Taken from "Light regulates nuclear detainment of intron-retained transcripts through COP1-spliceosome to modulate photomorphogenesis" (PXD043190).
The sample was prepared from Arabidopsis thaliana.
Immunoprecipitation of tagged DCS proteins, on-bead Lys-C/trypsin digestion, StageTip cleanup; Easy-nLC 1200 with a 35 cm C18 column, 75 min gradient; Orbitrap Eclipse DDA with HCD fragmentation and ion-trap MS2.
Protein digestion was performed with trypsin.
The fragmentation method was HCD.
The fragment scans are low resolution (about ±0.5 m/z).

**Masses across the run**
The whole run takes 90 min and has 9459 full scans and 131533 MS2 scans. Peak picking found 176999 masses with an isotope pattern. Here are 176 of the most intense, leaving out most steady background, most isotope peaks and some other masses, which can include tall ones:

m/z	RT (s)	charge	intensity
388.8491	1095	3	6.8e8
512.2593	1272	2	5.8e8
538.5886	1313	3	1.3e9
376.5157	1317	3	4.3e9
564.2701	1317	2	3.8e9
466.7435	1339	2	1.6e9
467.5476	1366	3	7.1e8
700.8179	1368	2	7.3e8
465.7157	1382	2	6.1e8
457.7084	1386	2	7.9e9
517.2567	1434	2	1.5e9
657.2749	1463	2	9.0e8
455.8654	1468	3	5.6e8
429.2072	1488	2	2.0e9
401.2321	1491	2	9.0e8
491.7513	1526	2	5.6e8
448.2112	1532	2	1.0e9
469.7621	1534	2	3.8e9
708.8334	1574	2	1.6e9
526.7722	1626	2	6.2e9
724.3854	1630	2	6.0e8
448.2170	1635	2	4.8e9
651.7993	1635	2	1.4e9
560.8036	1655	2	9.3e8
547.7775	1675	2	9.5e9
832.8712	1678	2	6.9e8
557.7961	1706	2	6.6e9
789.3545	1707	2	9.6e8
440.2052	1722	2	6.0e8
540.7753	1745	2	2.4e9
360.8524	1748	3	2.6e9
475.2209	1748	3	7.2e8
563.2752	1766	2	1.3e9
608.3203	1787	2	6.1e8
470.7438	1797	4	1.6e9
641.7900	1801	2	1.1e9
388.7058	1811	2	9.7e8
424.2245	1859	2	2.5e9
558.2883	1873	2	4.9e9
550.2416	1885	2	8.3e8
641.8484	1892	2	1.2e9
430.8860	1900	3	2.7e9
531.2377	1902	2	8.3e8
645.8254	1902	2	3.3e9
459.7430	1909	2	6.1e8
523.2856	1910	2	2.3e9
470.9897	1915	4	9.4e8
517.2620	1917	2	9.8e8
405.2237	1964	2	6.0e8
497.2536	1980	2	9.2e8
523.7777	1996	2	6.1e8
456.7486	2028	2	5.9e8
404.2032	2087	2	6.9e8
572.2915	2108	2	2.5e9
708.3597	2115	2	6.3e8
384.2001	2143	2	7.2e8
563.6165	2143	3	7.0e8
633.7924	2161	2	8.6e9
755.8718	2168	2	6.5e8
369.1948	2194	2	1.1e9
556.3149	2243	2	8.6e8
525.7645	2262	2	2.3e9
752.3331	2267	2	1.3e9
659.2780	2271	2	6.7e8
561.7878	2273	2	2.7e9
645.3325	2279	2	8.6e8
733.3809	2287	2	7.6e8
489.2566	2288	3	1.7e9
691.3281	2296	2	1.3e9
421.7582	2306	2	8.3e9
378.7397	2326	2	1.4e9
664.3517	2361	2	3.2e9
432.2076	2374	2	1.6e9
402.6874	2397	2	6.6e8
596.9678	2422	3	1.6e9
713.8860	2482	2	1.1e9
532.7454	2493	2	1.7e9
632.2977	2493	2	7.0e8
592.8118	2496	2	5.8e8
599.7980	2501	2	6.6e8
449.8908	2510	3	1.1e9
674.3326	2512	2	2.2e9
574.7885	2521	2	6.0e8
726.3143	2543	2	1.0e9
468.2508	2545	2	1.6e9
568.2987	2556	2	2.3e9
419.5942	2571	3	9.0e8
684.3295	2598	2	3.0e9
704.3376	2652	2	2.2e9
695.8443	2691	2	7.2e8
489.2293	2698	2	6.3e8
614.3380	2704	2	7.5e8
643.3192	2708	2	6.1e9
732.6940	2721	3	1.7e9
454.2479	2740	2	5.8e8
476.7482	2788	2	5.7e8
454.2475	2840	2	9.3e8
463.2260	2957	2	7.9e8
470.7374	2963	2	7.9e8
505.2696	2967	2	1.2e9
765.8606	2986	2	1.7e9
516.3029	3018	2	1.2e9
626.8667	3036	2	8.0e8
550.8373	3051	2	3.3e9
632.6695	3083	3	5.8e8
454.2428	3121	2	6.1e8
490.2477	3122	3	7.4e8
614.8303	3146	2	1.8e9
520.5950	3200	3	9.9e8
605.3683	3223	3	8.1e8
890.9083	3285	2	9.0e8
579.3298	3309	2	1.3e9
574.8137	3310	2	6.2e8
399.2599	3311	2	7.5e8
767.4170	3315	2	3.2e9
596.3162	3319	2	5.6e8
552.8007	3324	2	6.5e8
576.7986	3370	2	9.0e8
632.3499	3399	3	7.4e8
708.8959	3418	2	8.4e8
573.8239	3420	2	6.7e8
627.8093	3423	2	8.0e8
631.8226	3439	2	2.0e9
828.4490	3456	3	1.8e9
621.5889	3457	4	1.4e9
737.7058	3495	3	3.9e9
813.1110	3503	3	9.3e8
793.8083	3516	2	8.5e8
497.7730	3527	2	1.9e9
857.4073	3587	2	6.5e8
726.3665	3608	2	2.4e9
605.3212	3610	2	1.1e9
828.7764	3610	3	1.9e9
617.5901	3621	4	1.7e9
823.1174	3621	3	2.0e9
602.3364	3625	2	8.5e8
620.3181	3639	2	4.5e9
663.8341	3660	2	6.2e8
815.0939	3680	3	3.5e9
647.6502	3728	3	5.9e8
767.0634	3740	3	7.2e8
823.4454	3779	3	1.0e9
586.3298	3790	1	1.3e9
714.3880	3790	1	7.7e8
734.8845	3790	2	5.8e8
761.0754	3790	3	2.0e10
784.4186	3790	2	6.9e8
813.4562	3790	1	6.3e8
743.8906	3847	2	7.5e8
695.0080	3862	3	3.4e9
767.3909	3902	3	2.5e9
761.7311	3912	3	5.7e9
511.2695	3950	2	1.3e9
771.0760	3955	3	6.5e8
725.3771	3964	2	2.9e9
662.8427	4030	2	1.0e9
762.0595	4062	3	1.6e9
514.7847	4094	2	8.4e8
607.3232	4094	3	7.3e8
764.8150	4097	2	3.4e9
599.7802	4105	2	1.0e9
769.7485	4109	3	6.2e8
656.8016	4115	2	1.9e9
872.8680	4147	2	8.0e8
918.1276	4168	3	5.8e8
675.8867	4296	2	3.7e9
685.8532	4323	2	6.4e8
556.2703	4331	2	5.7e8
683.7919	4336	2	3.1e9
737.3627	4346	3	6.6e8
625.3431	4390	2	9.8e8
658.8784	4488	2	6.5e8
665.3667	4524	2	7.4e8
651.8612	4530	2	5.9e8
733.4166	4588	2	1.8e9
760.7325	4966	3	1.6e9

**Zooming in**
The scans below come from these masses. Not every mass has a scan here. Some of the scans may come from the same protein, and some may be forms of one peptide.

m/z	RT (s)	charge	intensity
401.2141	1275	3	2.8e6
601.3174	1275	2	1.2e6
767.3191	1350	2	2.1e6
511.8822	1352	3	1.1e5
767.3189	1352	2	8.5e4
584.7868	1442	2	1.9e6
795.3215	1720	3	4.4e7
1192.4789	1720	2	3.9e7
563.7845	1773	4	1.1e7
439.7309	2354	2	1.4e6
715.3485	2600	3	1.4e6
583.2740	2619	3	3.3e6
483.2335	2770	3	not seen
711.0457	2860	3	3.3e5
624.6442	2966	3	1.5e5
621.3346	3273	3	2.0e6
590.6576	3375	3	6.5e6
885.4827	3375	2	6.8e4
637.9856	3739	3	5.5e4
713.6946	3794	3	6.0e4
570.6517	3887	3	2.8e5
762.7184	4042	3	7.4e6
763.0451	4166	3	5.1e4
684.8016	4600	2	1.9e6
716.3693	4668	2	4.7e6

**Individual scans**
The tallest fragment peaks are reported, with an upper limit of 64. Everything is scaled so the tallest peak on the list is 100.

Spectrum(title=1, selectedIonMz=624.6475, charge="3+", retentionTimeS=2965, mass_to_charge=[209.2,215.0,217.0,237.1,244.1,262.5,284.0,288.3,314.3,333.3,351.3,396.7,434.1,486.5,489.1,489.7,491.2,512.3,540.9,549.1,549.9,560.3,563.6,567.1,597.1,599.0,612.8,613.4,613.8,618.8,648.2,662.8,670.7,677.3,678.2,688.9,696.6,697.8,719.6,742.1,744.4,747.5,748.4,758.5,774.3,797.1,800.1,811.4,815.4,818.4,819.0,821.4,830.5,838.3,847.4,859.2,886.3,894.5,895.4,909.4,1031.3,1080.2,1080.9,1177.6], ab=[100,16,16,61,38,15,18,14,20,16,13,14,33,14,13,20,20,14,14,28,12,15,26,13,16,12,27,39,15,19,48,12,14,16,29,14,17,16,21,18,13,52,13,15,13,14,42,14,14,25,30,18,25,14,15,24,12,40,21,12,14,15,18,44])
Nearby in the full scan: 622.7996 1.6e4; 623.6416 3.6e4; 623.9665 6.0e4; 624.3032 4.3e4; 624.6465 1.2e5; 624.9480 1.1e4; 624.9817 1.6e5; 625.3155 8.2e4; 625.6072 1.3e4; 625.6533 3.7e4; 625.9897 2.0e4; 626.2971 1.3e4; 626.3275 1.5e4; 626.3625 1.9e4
Top candidate: HVNTDKPWFVVDATDK
Reliability: confident
Source protein: Large ribosomal subunit protein uL13c (RPL13, Q9SYL9)
Fragment annotation: 209.2 [a2+]; 237.1 [b2+]; 351.3 [b3+]; 396.7 [b7++]; 434.1 [y4+]; 489.7 [b8++]; 540.9 [y9++]; 549.1 [y5+]; 563.6 [b9++]; 567.1 [b5+]; 612.8 [b10++]; 618.8 [precursor-H2O+++]; 648.2 [y6+]; 662.8 [b11++]; 677.3 [b6-H2O+]; 747.5 [y7+]; 748.4 [y7+ isotope]; 774.3 [b7-H2O+]; 797.1 [b14-H2O++]; 818.4 [y14++]; 894.5 [y8+]; 895.4 [y8+ isotope]; 1177.6 [y10+]

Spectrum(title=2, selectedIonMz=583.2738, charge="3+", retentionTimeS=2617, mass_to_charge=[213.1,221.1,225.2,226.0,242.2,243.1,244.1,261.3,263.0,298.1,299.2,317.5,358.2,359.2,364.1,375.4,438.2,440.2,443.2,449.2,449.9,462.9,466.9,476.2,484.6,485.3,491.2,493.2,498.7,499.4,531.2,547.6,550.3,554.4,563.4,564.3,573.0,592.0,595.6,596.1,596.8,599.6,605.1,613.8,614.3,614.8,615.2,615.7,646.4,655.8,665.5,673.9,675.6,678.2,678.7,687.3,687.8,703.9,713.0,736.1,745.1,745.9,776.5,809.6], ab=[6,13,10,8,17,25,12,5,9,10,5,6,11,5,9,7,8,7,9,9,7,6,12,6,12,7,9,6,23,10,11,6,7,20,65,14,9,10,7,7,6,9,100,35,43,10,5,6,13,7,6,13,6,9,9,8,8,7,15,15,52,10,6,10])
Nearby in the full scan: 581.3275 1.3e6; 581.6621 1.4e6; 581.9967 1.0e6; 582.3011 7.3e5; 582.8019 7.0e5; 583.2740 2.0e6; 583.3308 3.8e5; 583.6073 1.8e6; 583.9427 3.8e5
Top candidate: HSGRPGGM[+15.9949]TVETFDQL
Reliability: confident
Source protein: Large ribosomal subunit protein uL13c (RPL13, Q9SYL9)
Fragment annotation: 225.2 [b2+]; 242.2 [y2-H2O+]; 243.1 [y2-NH3+]; 358.2 [y3-NH3+]; 375.4 [y3+]; 438.2 [b4+]; 449.2 [b9++]; 498.7 [b10++]; 554.4 [b11-H2O++]; 563.4 [b11++]; 613.8 [b12++]; 687.3 [b13++]; 745.1 [b14++]

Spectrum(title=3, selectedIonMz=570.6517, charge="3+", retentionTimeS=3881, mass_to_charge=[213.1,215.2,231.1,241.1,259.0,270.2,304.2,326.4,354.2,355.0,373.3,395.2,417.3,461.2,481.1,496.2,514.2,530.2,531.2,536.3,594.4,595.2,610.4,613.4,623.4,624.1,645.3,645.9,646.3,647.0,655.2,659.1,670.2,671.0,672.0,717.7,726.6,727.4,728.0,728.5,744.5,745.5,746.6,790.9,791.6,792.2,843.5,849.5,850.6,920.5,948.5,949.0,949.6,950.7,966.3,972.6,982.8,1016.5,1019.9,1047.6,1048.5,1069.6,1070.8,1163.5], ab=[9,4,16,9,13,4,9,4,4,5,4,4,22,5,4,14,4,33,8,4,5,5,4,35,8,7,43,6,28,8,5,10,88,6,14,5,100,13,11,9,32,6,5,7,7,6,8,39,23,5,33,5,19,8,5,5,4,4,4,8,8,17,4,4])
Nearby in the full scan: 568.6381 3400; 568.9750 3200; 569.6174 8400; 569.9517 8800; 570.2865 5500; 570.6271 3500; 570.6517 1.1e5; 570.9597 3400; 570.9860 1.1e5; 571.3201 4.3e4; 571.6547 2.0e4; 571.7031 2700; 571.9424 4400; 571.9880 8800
Top candidate: EEILRPEVVDLIER
Reliability: confident
Source protein: hypothetical protein (AT9943_LOCUS20642, A0A7G2FBQ2)
Fragment annotation: 231.1 [a2+]; 241.1 [b2-H2O+]; 259.0 [b2+]; 304.2 [y2+]; 354.2 [b3-H2O+]; 417.3 [y3+]; 530.2 [y4+]; 531.2 [y4+ isotope]; 613.4 [y10++]; 623.4 [b5-H2O+]; 645.3 [y5+]; 670.2 [y11++]; 726.6 [y12++]; 744.5 [y6+]; 745.5 [y6+ isotope]; 790.9 [y13++]; 843.5 [y7+]; 849.5 [b7-H2O+]; 850.6 [b7-H2O+ isotope]; 948.5 [b8-H2O+]; 966.3 [b8+]; 972.6 [y8+]; 1047.6 [b9-H2O+]; 1069.6 [y9+]

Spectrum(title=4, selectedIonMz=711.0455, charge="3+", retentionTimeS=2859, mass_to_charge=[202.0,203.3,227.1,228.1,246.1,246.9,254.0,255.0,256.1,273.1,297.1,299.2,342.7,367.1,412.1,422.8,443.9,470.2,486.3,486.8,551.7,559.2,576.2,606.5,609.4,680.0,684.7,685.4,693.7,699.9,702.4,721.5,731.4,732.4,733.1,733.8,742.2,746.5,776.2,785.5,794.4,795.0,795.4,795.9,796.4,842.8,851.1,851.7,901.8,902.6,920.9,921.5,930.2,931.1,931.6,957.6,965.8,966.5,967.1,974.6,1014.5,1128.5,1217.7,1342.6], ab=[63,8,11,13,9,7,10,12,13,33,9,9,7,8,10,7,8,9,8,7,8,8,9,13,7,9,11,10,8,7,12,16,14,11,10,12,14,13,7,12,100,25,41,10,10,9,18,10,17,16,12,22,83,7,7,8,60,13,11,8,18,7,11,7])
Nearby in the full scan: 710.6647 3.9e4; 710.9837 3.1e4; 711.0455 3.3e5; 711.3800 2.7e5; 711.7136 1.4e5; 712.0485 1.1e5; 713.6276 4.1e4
Top candidate: NSAGTLPSSVDKNEGTITLVK
Reliability: confident
Source protein: Kinesin like protein for actin based chloroplast movement 2 (KAC2, A0A1P8BDP7)
Fragment annotation: 202.0 [b2+]; 228.1 [y2-H2O+]; 246.1 [y2+]; 255.0 [b3-H2O+]; 256.1 [b3-NH3+]; 273.1 [b3+]; 551.7 [y10++]; 609.4 [y11++]; 702.4 [y13++]; 731.4 [y7+]; 785.5 [y15-H2O++]; 794.4 [y15++]; 851.1 [y16++]; 901.8 [y17++]; 930.2 [y18++]; 965.8 [y19++]; 974.6 [y9+]; 1217.7 [y11+]

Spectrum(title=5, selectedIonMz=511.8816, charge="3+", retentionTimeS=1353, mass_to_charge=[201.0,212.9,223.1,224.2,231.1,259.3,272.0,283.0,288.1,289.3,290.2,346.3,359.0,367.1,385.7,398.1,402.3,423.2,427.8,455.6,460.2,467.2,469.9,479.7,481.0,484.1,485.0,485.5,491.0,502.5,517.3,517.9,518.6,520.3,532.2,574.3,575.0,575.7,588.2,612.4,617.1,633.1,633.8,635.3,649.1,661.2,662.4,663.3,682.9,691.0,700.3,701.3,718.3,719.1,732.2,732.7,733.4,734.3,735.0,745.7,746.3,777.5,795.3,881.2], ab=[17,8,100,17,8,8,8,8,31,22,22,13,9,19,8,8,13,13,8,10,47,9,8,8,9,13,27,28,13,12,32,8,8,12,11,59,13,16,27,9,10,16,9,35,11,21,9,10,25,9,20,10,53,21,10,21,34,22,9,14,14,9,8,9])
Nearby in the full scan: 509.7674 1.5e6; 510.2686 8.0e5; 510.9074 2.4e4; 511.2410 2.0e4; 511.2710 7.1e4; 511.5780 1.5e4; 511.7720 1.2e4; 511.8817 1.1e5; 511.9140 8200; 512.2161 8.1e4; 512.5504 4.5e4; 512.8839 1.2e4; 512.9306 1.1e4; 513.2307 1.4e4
Top candidate: SYGSGGGSYGSGGGGGGGR
Reliability: confident
Source protein: Keratin, type II cytoskeletal 1 (KRT1, P04264, Homo sapiens) (or a close relative), a common contaminant
Fragment annotation: 223.1 [a2+]; 259.3 [y7++]; 288.1 [y8++]; 346.3 [y4+]; 460.2 [y6+]; 485.0 [y12++]; 517.3 [y7+]; 574.3 [y8+]; 635.3 [b8-H2O+]; 661.2 [y9+]; 718.3 [y10+]; 719.1 [y10+ isotope]

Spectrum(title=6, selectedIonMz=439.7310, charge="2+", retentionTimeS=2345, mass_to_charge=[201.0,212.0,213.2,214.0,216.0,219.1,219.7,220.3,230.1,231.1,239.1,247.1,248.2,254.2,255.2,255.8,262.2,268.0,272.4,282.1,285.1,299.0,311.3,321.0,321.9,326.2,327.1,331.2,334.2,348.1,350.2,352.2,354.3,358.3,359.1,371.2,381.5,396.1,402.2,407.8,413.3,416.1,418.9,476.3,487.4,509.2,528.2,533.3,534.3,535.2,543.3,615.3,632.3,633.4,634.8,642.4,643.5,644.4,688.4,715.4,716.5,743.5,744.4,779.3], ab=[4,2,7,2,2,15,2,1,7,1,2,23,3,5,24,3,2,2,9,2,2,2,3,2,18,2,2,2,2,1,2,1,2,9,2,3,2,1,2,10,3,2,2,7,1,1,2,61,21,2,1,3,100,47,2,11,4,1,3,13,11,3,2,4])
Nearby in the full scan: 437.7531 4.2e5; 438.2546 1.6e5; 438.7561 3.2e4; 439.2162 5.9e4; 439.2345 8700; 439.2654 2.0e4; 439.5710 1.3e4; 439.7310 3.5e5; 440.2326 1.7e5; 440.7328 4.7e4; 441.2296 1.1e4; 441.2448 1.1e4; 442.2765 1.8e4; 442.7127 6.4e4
Top candidate: VM[+15.9949]VGGFPR
Reliability: confident
Source protein: Malate dehydrogenase 1, cytoplasmic (MDH1, P93819) (or a close relative)
Fragment annotation: 219.1 [a2+]; 247.1 [b2+]; 254.2 [y2-H2O+]; 255.2 [y2-NH3+]; 476.3 [y4+]; 533.3 [y5+]; 534.3 [y5+ isotope]; 615.3 [y6-NH3+]; 632.3 [y6+]; 633.4 [y6+ isotope]; 779.3 [y7+]

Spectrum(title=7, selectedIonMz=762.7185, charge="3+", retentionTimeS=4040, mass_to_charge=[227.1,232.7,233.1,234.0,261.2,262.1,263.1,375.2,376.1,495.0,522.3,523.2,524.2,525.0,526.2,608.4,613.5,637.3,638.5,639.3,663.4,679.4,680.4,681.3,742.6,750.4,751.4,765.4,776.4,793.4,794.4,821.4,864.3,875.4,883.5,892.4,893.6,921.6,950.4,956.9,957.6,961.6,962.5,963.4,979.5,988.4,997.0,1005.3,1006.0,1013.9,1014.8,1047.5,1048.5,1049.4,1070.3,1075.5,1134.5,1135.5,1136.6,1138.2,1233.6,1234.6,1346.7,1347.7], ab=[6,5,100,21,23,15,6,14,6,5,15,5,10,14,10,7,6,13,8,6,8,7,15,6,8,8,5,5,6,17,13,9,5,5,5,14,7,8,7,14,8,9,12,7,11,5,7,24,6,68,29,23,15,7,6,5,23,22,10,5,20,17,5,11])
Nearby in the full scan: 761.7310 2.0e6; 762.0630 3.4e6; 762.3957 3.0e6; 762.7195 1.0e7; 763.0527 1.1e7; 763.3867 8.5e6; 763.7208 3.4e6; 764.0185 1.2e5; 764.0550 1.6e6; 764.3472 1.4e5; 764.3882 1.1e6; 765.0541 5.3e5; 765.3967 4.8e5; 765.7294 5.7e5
Top candidate: FINADNQHLVSPEAIDFLDK
Reliability: confident
Source protein: Casein kinase II subunit alpha-1 (CKA1, Q08467) (or a close relative)
Fragment annotation: 233.1 [a2+]; 261.2 [b2+]; 262.1 [y2+]; 375.2 [y3+ or b3+]; 522.3 [y4+]; 523.2 [y4+ isotope]; 524.2 [y9++]; 637.3 [y5+]; 742.6 [y13++]; 750.4 [y6+]; 821.4 [y7+]; 950.4 [y8+]; 956.9 [y17++ or b17++]; 1013.9 [y18++]; 1047.5 [y9+]; 1048.5 [y9+ isotope]; 1134.5 [y10+]; 1233.6 [y11+]; 1234.6 [y11+ isotope]; 1346.7 [y12+]

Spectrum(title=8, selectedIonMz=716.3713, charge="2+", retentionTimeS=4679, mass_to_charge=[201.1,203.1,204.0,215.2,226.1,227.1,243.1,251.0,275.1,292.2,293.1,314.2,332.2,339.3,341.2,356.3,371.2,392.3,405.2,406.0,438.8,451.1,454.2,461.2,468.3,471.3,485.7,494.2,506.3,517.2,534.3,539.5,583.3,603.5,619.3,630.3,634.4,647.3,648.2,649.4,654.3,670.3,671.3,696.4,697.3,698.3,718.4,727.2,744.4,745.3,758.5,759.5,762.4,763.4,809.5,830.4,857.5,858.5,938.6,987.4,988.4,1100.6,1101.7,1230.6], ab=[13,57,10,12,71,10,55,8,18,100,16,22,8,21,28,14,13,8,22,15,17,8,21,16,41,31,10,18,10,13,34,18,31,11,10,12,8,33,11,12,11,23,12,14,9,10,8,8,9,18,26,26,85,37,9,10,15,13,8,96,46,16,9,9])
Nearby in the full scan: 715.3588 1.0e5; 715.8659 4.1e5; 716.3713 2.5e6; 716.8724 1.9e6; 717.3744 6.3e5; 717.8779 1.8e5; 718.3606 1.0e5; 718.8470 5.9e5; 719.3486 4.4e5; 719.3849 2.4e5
Top candidate: YQLELDPQLEAL
Reliability: confident
Source protein: Casein kinase II subunit alpha-1 (CKA1, Q08467)
Fragment annotation: 203.1 [y2+]; 275.1 [b2-NH3+]; 292.2 [b2+]; 332.2 [y3+]; 405.2 [b3+]; 506.3 [a4+]; 517.2 [b4-NH3+]; 534.3 [b4+]; 619.3 [a5+]; 630.3 [b5-NH3+]; 647.3 [b5+]; 648.2 [b5+ isotope]; 670.3 [y6+]; 671.3 [y6+ isotope]; 745.3 [b6-NH3+]; 762.4 [b6+]; 763.4 [b6+ isotope]; 987.4 [b8+]; 988.4 [b8+ isotope]; 1100.6 [b9+]; 1101.7 [b9+ isotope]

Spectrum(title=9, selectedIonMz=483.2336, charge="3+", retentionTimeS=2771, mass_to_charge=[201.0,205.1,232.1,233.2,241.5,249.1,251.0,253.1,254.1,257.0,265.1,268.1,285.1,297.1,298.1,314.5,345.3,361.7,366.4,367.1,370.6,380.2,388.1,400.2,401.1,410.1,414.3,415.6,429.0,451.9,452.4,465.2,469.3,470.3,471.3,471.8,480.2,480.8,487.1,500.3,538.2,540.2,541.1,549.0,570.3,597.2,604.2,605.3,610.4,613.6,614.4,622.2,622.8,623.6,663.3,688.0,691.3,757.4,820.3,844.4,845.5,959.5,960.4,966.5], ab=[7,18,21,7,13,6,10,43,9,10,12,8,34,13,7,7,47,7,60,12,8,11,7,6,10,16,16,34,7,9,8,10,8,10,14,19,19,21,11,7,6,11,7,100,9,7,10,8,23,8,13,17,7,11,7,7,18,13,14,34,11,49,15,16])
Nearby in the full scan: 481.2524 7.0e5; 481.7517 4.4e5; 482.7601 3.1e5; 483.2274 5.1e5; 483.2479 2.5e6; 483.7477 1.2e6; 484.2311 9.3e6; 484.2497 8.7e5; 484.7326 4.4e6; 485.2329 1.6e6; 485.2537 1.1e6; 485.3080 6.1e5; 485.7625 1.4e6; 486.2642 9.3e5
Top candidate: GFFHDSFQHLGR
Reliability: confident
Source protein: Calmodulin-binding transcription activator 5 (CAMTA5, O23463)
Fragment annotation: 205.1 [b2+]; 232.1 [y2+]; 253.1 [y6+++]; 345.3 [y3+]; 366.4 [y9+++]; 415.6 [y10+++]; 471.3 [b4-H2O+ or y8-H2O++]; 480.2 [y8++]; 549.0 [y9++]; 604.2 [b5+]; 610.4 [y5+]; 622.2 [y10++]; 691.3 [b6+]; 757.4 [y6+]; 844.4 [y7+]; 845.5 [y7+ isotope]; 959.5 [y8+]; 960.4 [y8+ isotope]; 966.5 [b8+]

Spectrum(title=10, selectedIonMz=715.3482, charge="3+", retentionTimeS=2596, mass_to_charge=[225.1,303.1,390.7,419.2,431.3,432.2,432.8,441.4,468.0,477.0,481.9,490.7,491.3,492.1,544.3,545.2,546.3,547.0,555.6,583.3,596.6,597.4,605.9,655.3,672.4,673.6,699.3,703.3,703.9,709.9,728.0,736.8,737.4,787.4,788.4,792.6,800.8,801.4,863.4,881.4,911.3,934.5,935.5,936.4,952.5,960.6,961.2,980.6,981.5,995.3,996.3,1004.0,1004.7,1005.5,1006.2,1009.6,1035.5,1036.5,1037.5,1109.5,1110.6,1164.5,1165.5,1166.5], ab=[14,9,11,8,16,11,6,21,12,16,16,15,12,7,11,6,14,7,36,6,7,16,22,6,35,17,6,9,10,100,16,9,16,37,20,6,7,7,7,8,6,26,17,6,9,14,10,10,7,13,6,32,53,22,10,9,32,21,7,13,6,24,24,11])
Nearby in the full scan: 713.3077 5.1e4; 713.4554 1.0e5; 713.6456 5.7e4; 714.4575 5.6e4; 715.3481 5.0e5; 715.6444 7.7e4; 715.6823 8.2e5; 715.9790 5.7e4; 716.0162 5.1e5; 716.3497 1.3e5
Top candidate: HSGRPGGMTVETFDQLQQR
Reliability: confident
Source protein: Large ribosomal subunit protein uL13c (RPL13, Q9SYL9)
Fragment annotation: 225.1 [b2+]; 303.1 [y2+]; 390.7 [b8++]; 431.3 [y3+]; 441.4 [b9++]; 468.0 [y7++]; 481.9 [b10-H2O++]; 490.7 [b10++]; 544.3 [y4+]; 546.3 [b11-H2O++]; 555.6 [b11++]; 583.3 [y9++]; 605.9 [b12++]; 655.3 [y5-NH3+]; 672.4 [y5+]; 728.0 [b14-H2O++]; 736.8 [b14++]; 787.4 [y6+]; 788.4 [y6+ isotope]; 800.8 [b15++]; 863.4 [b9-H2O+]; 881.4 [b9+]; 934.5 [y7+]; 935.5 [y7+ isotope]; 960.6 [y17++]; 980.6 [b10+]; 981.5 [b10+ isotope]; 1004.0 [y18++]; 1035.5 [y8+]; 1036.5 [y8+ isotope]; 1109.5 [b11+]; 1110.6 [b11+ isotope]; 1164.5 [y9+]

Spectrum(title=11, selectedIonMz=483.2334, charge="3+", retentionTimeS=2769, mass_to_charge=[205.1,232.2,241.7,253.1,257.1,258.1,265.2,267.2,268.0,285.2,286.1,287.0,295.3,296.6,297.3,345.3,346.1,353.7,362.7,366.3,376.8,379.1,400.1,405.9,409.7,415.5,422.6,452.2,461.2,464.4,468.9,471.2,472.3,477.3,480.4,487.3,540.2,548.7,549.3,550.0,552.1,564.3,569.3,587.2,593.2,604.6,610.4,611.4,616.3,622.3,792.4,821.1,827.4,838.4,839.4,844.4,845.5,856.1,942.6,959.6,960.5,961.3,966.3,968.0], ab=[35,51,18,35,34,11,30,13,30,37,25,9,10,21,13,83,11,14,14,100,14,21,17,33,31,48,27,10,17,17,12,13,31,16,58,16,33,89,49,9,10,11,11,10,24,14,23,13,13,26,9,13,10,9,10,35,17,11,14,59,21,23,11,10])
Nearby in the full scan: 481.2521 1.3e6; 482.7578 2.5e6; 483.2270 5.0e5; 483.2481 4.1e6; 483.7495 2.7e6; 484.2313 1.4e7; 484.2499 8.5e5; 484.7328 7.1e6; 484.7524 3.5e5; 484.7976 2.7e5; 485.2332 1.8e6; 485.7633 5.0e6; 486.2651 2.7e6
Same precursor as scan 9 and at about the same time. Recurring here: scan 9's y5+, y7+, y8+, y8++, y9++, y9+++, y10++ and y10+++.
Top candidate: GFFHDSFQHLGR
Reliability: confident
Source protein: Calmodulin-binding transcription activator 5 (CAMTA5, O23463)
Fragment annotation: 205.1 [b2+]; 232.2 [y2+]; 241.7 [y4++]; 345.3 [y3+]; 366.3 [y9+++]; 415.5 [y10+++]; 464.4 [y11+++ or y4-H2O+]; 471.2 [b4-H2O+ or y8-H2O++]; 477.3 [precursor-H2O+++]; 480.4 [y8++]; 548.7 [y9++]; 610.4 [y5+]; 622.3 [y10++]; 827.4 [y7-NH3+]; 838.4 [b7+]; 844.4 [y7+]; 845.5 [y7+ isotope]; 959.6 [y8+]; 960.5 [y8+ isotope]

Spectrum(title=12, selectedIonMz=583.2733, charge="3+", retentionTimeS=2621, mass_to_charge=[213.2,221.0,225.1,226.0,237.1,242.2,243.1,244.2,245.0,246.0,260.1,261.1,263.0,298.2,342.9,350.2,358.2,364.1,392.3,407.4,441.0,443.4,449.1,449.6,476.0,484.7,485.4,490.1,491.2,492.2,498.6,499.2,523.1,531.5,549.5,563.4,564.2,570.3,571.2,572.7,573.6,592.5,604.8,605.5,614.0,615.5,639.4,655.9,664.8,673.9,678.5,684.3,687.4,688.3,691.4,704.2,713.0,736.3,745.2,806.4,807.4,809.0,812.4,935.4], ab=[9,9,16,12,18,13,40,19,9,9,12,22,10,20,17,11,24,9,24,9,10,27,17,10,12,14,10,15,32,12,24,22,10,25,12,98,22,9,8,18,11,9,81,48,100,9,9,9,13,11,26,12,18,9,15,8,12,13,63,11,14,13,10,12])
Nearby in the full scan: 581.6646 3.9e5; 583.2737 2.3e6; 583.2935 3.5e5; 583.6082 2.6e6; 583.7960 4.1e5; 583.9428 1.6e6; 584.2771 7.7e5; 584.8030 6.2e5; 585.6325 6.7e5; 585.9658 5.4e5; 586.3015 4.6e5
Same precursor as scan 2 and at about the same time. The peaks in common include that scan's b2+, b11++, b12++, b13++ and b14++.
Top candidate: HSGRPGGM[+15.9949]TVETFDQL
Reliability: confident
Source protein: Large ribosomal subunit protein uL13c (RPL13, Q9SYL9)
Fragment annotation: 225.1 [b2+]; 242.2 [y2-H2O+]; 243.1 [y2-NH3+]; 260.1 [y2+]; 358.2 [y3-NH3+]; 563.4 [b11++]; 604.8 [b12-H2O++]; 614.0 [b12++]; 687.4 [b13++]; 745.2 [b14++]; 809.0 [b15++]

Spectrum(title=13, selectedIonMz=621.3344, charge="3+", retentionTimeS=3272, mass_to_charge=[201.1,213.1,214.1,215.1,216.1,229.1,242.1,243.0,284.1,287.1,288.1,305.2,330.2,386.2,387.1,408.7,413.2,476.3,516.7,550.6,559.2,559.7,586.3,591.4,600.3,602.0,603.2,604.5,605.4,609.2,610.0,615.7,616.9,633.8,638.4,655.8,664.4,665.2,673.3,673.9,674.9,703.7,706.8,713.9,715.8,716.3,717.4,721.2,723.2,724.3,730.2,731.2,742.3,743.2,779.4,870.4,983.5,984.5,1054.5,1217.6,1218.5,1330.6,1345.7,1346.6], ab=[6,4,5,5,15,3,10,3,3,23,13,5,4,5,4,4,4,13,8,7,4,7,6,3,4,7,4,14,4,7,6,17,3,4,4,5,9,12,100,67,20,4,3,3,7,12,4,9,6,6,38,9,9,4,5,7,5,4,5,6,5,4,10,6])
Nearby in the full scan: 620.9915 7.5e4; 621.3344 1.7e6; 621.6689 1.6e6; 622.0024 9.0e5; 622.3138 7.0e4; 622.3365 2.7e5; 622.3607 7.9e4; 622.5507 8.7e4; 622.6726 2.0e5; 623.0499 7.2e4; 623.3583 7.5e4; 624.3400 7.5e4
Top candidate: KYALKPDAETLDIVNTA
Reliability: confident
Source protein: hypothetical protein (At3g17020, A0A384KJY5)
Fragment annotation: 287.1 [y3-H2O+]; 305.2 [y3+]; 386.2 [y4-H2O+]; 408.7 [b7++]; 476.3 [b4+]; 604.5 [b5+]; 605.4 [b5+ isotope]; 664.4 [b12-H2O++]; 665.2 [b12-NH3++]; 673.3 [b12++]; 721.2 [b13-H2O++]; 730.2 [b13++]; 779.4 [b14++]; 1345.7 [b12+]; 1346.6 [b12+ isotope]

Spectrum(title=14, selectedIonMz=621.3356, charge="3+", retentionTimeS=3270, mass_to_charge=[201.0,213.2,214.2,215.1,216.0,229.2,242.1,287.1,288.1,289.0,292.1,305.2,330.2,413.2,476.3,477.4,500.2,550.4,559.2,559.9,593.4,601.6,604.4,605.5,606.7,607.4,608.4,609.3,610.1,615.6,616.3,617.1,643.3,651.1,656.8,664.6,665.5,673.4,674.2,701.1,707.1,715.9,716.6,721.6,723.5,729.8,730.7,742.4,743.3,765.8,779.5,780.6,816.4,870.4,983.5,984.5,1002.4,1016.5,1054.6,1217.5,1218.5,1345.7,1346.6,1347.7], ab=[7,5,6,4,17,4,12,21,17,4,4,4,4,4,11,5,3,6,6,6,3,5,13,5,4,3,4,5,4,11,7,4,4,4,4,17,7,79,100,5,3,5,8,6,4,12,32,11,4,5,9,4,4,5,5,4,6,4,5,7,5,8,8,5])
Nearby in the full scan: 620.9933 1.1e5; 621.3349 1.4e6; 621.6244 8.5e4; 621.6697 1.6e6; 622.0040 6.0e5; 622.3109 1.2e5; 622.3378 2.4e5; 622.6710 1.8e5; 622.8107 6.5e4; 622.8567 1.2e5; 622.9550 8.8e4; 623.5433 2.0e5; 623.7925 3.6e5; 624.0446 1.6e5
Same precursor as scan 13 and at about the same time. Shared peaks include scan 13's b4+, b5+, b12+, b12++, b13++, b14++ and y3+.
Top candidate: KYALKPDAETLDIVNTA
Reliability: confident
Source protein: hypothetical protein (At3g17020, A0A384KJY5)
Fragment annotation: 287.1 [y3-H2O+]; 292.1 [b2+]; 305.2 [y3+]; 476.3 [b4+]; 559.2 [b10++]; 604.4 [b5+]; 605.5 [b5+ isotope]; 664.6 [b12-H2O++]; 673.4 [b12++]; 729.8 [b13++]; 779.5 [b14++]; 816.4 [b7+]; 1016.5 [b9+]; 1345.7 [b12+]; 1346.6 [b12+ isotope]

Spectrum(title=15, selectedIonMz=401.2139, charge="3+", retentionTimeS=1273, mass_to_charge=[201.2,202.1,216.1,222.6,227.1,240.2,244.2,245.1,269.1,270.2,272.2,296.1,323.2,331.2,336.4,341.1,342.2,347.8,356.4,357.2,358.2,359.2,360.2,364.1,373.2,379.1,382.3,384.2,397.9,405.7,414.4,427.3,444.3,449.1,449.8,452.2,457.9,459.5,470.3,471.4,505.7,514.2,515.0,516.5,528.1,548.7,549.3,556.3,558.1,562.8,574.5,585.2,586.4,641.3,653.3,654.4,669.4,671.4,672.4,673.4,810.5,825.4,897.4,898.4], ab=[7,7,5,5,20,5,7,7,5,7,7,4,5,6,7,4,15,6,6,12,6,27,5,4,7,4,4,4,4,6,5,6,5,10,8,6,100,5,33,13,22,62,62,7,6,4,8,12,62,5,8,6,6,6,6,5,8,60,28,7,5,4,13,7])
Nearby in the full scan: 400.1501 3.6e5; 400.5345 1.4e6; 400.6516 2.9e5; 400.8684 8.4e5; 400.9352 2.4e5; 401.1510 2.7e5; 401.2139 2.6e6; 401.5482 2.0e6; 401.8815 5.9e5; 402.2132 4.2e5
Top candidate: SSLSRPSQPSR
Reliability: confident
Source protein: Uncharacterized protein At4g28440 (At4g28440, O49453)
Fragment annotation: 270.2 [b3-H2O+]; 336.4 [y6++]; 342.2 [y3-NH3+]; 357.2 [b4-H2O+]; 359.2 [y3+]; 360.2 [y3+ isotope]; 457.9 [y8++]; 470.3 [y4-NH3+ or b9++]; 514.2 [y9++ or b10++]; 556.3 [y5-H2O+]; 558.1 [y10++]; 671.4 [y6+]; 672.4 [y6+ isotope]; 897.4 [y8-NH3+]; 898.4 [y8-NH3+ isotope]

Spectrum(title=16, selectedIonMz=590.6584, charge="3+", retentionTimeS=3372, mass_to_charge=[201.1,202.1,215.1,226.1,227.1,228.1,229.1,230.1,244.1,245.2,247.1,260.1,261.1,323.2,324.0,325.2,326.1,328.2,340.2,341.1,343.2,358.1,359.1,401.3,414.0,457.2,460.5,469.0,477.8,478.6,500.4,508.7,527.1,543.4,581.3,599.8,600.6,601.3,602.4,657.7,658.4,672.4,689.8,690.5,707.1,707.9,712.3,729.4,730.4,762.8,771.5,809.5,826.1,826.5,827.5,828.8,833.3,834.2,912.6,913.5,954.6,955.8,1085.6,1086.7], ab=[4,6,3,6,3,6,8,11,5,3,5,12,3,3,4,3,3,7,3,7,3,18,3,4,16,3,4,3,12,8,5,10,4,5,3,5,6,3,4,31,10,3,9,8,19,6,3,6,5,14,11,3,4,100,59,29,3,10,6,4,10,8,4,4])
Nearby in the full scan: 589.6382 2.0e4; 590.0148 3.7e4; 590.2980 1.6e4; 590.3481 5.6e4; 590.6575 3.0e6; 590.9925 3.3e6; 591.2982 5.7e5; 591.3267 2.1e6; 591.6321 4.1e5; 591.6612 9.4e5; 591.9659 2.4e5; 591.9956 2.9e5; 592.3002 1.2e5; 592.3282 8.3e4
Top candidate: NDQVDLMKPGATVILR
Reliability: confident
Source protein: Uncharacterized protein At4g28440 (At4g28440, O49453)
Fragment annotation: 201.1 [y3++]; 202.1 [a2+]; 229.1 [b4++]; 230.1 [b2+]; 340.2 [b3-H2O+]; 341.1 [b3-NH3+]; 358.1 [b3+]; 359.1 [b3+ isotope]; 401.3 [y3+]; 414.0 [y8++]; 457.2 [b4+]; 477.8 [y9++]; 500.4 [y4+]; 543.4 [y10++]; 599.8 [y11++]; 657.7 [y12++]; 672.4 [y6+]; 707.1 [y13++]; 729.4 [y7+]; 809.5 [y8-NH3+]; 826.5 [y8+]; 827.5 [y8+ isotope]; 828.8 [y15++]; 954.6 [y9+]; 1085.6 [y10+]

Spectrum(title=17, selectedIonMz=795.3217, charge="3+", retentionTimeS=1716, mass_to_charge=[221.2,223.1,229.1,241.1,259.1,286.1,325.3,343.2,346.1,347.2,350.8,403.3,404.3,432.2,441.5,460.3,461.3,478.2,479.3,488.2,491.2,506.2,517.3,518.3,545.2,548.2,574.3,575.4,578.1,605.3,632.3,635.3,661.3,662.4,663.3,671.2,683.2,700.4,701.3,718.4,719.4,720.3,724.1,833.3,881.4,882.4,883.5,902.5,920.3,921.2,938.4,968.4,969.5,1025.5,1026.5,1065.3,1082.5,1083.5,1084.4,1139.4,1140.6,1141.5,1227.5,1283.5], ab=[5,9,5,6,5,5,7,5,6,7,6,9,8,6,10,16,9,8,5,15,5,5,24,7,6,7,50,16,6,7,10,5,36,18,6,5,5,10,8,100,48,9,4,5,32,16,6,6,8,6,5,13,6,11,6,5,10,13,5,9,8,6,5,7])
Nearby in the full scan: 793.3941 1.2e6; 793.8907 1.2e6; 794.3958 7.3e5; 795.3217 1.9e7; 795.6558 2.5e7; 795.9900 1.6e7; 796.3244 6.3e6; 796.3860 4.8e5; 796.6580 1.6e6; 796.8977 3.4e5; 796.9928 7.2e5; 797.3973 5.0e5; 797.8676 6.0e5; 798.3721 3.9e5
Against scan 5, this peptide measures about 850.32 Da heavier. Shared peaks include scan 5's y4+, y6+, y7+, y7++, y8+, y9+ and y10+.
Top candidate: GGGGGGYGSGGSSYGSGGGSYGSGGGGGGGR
Reliability: confident
Source protein: Keratin, type II cytoskeletal 1 (KRT1, P04264, Homo sapiens) (or a close relative), a common contaminant
Fragment annotation: 229.1 [b4+]; 259.1 [y7++]; 286.1 [b5+]; 325.3 [b6-H2O+]; 343.2 [b6+]; 346.1 [y4+]; 403.3 [y5+]; 441.5 [y11++]; 460.3 [y6+]; 478.2 [a7+]; 488.2 [b7-H2O+]; 506.2 [b7+]; 517.3 [y7+]; 518.3 [y7+ isotope]; 545.2 [b8-H2O+]; 574.3 [y8+]; 575.4 [y8+ isotope]; 632.3 [b9-H2O+]; 661.3 [y9+]; 662.4 [y9+ isotope]; 700.4 [y10-H2O+]; 718.4 [y10+]; 719.4 [y10+ isotope]; 881.4 [y11+]; 882.4 [y11+ isotope]; 902.5 [y23-H2O++]; 938.4 [b13+]; 968.4 [y12+]; 969.5 [y12+ isotope]; 1025.5 [y13+]; 1026.5 [y13+ isotope]; 1082.5 [y14+]; 1083.5 [b14-H2O+]; 1084.4 [b14-H2O+ isotope]; 1139.4 [y15+]; 1227.5 [b16-H2O+]; 1283.5 [y17+]

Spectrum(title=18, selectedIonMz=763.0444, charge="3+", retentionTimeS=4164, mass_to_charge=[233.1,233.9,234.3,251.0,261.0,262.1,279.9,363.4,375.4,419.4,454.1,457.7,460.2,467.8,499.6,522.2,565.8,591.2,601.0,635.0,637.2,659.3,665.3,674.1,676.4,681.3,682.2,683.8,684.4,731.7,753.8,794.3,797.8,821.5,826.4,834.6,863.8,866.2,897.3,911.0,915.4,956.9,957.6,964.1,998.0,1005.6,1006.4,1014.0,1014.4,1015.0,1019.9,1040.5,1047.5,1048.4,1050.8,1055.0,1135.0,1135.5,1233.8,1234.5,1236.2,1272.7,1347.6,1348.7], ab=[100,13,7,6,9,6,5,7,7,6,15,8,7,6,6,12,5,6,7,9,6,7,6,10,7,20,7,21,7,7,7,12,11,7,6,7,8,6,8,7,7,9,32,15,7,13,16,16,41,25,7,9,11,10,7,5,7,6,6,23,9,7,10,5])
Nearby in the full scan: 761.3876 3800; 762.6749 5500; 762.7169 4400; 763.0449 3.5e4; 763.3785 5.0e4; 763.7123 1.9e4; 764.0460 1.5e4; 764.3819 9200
Against scan 7, this peptide measures about 0.98 Da heavier. The peaks in common include scan 7's b2+, y4+, y5+, y7+ and y9+.
Top candidate: FINADN[+0.9840]QHLVSPEAIDFLDK
Reliability: leaning
Alternatives: FIN[+0.9840]ADNQHLVSPEAIDFLDK, doubtful
Same sequence; the site is what is uncertain.
Source protein: Casein kinase II subunit alpha-1 (CKA1, Q08467) (or a close relative)
Fragment annotation, assuming the first: 233.1 [a2+]; 261.0 [b2+]; 522.2 [y4+]; 637.2 [y5+]; 674.1 [y12++]; 797.8 [y14-NH3++ or y14-H2O++]; 821.5 [y7+]; 863.8 [y15++]; 956.9 [y17++ or b17++]; 1014.4 [y18++]; 1047.5 [y9+]; 1135.5 [b10-H2O+]

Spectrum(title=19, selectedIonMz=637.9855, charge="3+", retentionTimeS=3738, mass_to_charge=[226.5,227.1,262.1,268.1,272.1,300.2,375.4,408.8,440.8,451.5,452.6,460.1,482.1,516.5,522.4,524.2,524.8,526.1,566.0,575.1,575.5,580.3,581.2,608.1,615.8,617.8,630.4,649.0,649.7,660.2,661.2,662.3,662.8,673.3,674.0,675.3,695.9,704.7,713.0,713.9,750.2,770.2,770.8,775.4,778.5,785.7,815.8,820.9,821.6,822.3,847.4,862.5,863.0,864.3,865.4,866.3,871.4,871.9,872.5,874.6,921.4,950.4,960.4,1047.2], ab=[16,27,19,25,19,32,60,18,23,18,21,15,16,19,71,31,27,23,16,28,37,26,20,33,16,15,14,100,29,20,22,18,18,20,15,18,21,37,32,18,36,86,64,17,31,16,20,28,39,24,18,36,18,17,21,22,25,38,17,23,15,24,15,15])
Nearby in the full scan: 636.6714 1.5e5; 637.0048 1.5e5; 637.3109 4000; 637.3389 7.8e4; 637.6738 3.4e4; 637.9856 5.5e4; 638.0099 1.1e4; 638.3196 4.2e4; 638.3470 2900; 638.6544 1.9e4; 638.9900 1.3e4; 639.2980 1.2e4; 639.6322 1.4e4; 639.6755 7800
Compared with scan 7, this peptide measures about 374.20 Da lighter. Recurring here: scan 7's y4+, y6+, y7+, y8+ and y9++.
Top candidate: ADNQHLVSPEAIDFLDK
Reliability: confident
Source protein: Casein kinase II subunit alpha-1 (CKA1, Q08467) (or a close relative)
Fragment annotation: 262.1 [y2+ or y4++]; 375.4 [y3+]; 482.1 [b9++]; 522.4 [y4+]; 524.2 [y9++]; 617.8 [y11++]; 674.0 [y12++]; 695.9 [b13++]; 750.2 [y6+]; 778.5 [b7+]; 821.6 [y7+]; 865.4 [b8+]; 874.6 [b16-H2O++]; 921.4 [y16++]; 950.4 [y8+]

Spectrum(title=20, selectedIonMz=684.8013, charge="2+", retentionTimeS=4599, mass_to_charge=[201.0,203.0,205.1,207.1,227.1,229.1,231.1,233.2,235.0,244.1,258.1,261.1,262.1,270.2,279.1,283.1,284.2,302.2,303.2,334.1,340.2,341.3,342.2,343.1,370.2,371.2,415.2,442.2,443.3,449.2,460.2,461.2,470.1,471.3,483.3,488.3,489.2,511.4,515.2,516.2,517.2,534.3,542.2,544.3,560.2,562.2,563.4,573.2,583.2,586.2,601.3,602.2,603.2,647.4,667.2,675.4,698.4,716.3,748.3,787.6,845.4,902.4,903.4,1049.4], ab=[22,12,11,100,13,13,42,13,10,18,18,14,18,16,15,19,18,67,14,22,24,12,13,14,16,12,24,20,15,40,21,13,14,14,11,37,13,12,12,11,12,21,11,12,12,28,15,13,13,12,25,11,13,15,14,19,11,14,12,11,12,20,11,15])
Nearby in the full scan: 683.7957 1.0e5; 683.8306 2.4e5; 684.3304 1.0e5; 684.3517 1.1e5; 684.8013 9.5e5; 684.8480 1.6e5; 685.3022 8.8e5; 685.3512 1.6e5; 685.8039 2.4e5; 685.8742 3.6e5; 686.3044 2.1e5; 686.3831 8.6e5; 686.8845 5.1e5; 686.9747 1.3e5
Top candidate: DDAWLDGEFIST
Reliability: confident
Source protein: Malate dehydrogenase 1, cytoplasmic (MDH1, P93819)
Fragment annotation: 203.0 [a2+]; 207.1 [y2+]; 231.1 [b2+]; 302.2 [b3+]; 449.2 [y4-H2O+]; 460.2 [a4+]; 470.1 [b4-H2O+]; 488.3 [b4+]; 489.2 [b4+ isotope]; 573.2 [a5+]; 583.2 [b5-H2O+]; 601.3 [b5+]; 602.2 [b5+ isotope]; 716.3 [b6+]; 902.4 [b8+]; 903.4 [b8+ isotope]; 1049.4 [b9+]

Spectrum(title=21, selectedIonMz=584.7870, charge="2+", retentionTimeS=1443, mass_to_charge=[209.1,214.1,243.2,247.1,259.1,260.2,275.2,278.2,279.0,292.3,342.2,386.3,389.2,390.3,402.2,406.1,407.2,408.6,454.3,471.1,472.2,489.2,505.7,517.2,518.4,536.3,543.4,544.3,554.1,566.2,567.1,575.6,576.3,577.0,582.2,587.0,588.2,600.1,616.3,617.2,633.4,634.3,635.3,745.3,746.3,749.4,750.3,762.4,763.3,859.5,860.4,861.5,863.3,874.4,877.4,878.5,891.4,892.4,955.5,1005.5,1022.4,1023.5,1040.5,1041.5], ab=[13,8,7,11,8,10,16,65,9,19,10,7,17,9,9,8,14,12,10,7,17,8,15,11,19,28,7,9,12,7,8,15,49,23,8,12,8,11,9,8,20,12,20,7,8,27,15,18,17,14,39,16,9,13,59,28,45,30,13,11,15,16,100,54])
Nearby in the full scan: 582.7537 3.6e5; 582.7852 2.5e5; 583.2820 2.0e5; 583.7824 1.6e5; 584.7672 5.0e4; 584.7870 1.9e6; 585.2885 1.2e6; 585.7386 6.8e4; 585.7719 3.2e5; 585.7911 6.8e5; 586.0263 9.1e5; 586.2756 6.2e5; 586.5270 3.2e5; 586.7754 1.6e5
Top candidate: KYQNVEEMK
Reliability: confident
Source protein: Thiol protease aleurain (ALEU, Q8H166)
Fragment annotation: 260.2 [y2-H2O+]; 275.2 [b2-NH3+]; 278.2 [y2+]; 292.3 [b2+]; 389.2 [y3-H2O+]; 402.2 [b3-H2O+]; 407.2 [y3+]; 517.2 [b4-NH3+]; 536.3 [y4+]; 616.3 [b5-NH3+]; 633.4 [b5+]; 635.3 [y5+]; 745.3 [b6-NH3+]; 749.4 [y6+]; 750.3 [y6+ isotope]; 762.4 [b6+]; 859.5 [y7-H2O+]; 860.4 [y7-NH3+]; 861.5 [y7-NH3+ isotope]; 874.4 [b7-NH3+]; 877.4 [y7+]; 878.5 [y7+ isotope]; 891.4 [b7+]; 892.4 [b7+ isotope]; 1005.5 [b8-NH3+]; 1022.4 [b8+]; 1023.5 [y8-NH3+]; 1040.5 [y8+]; 1041.5 [y8+ isotope]

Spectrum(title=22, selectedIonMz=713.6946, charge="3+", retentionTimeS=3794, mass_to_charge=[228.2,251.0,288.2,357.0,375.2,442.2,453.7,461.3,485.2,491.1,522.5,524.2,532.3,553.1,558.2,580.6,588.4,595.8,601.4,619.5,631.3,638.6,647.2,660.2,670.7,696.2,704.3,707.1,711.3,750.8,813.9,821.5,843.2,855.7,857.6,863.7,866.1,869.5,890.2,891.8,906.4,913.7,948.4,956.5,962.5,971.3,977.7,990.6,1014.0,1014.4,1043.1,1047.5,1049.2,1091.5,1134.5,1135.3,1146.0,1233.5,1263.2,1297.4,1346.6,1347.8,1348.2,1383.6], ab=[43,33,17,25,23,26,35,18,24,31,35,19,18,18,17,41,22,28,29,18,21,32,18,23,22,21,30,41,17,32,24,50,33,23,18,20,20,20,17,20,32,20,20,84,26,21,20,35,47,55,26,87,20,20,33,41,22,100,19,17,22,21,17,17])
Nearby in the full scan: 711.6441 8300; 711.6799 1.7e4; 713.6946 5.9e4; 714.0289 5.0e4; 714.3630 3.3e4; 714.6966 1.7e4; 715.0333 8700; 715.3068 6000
Against scan 7, the neutral mass is about 147.07 Da lighter. Shared peaks include scan 7's y4+, y7+, y9+, y9++, y10+, y11+ and y12+.
Top candidate: INADNQHLVSPEAIDFLDK
Reliability: confident
Source protein: Casein kinase II subunit alpha-1 (CKA1, Q08467) (or a close relative)
Fragment annotation: 228.2 [b2+]; 375.2 [y3+]; 453.7 [b8++]; 522.5 [y4+]; 524.2 [y9++]; 660.2 [b12++]; 821.5 [y7+]; 863.7 [y15++]; 906.4 [b8+]; 956.5 [y17++]; 1047.5 [y9+]; 1134.5 [y10+]; 1233.5 [y11+]; 1346.6 [y12+]; 1347.8 [y12+ isotope]

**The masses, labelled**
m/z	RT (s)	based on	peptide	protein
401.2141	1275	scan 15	SSLSRPSQPSR	At4g28440
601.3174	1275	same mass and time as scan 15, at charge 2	SSLSRPSQPSR	At4g28440
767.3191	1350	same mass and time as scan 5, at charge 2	SYGSGGGSYGSGGGGGGGR	KRT1 of Homo sapiens (or a close relative), a contaminant
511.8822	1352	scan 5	SYGSGGGSYGSGGGGGGGR	KRT1 of Homo sapiens (or a close relative), a contaminant
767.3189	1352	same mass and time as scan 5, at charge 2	SYGSGGGSYGSGGGGGGGR	KRT1 of Homo sapiens (or a close relative), a contaminant
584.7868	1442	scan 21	KYQNVEEMK	ALEU
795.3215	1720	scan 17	GGGGGGYGSGGSSYGSGGGSYGSGGGGGGGR	KRT1 of Homo sapiens (or a close relative), a contaminant
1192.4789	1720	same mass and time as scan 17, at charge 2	GGGGGGYGSGGSSYGSGGGSYGSGGGGGGGR	KRT1 of Homo sapiens (or a close relative), a contaminant
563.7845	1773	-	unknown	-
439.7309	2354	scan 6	VM[+15.9949]VGGFPR	MDH1 (or a close relative)
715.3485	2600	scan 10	HSGRPGGMTVETFDQLQQR	RPL13
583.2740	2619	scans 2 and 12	HSGRPGGM[+15.9949]TVETFDQL	RPL13
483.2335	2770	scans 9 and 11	GFFHDSFQHLGR	CAMTA5
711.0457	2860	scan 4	NSAGTLPSSVDKNEGTITLVK	KAC2
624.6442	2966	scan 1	HVNTDKPWFVVDATDK	RPL13
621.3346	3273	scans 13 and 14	KYALKPDAETLDIVNTA	hypothetical protein (A0A384KJY5)
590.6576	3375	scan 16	NDQVDLMKPGATVILR	At4g28440
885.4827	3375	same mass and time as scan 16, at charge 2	NDQVDLMKPGATVILR	At4g28440
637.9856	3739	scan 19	ADNQHLVSPEAIDFLDK	CKA1 (or a close relative)
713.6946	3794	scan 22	INADNQHLVSPEAIDFLDK	CKA1 (or a close relative)
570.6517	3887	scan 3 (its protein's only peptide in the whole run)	EEILRPEVVDLIER	hypothetical protein (A0A7G2FBQ2) (rests on one peptide)
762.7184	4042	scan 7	FINADNQHLVSPEAIDFLDK	CKA1 (or a close relative)
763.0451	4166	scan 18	FINADN[+0.9840]QHLVSPEAIDFLDK (site uncertain)	CKA1 (or a close relative)
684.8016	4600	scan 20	DDAWLDGEFIST	MDH1
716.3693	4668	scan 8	YQLELDPQLEAL	CKA1

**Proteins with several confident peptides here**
- Scans 1, 2, 10 and 12: 3 peptides of Large ribosomal subunit protein uL13c (RPL13, Q9SYL9). These scans cover residues 98-113 and 167-185 of its 241 residues.
- Scans 5 and 17: 2 peptides of Keratin, type II cytoskeletal 1 (KRT1, P04264, Homo sapiens), a common contaminant. These scans cover residues 519-549 of its 644 residues.
- Scans 6 and 20: 2 peptides of Malate dehydrogenase 1, cytoplasmic (MDH1, P93819). These scans cover residues 86-93 and 216-227 of its 332 residues. 1 of the peptides could also come from a close relative.
- Scans 7, 8, 18, 19 and 22: 4 peptides of Casein kinase II subunit alpha-1 (CKA1, Q08467). These scans cover residues 332-343 and 355-374 of its 409 residues. 3 of the peptides could also come from a close relative.
- Scans 15 and 16: 2 peptides of Uncharacterized protein At4g28440 (At4g28440, O49453). These scans cover residues 58-68 and 87-102 of its 153 residues.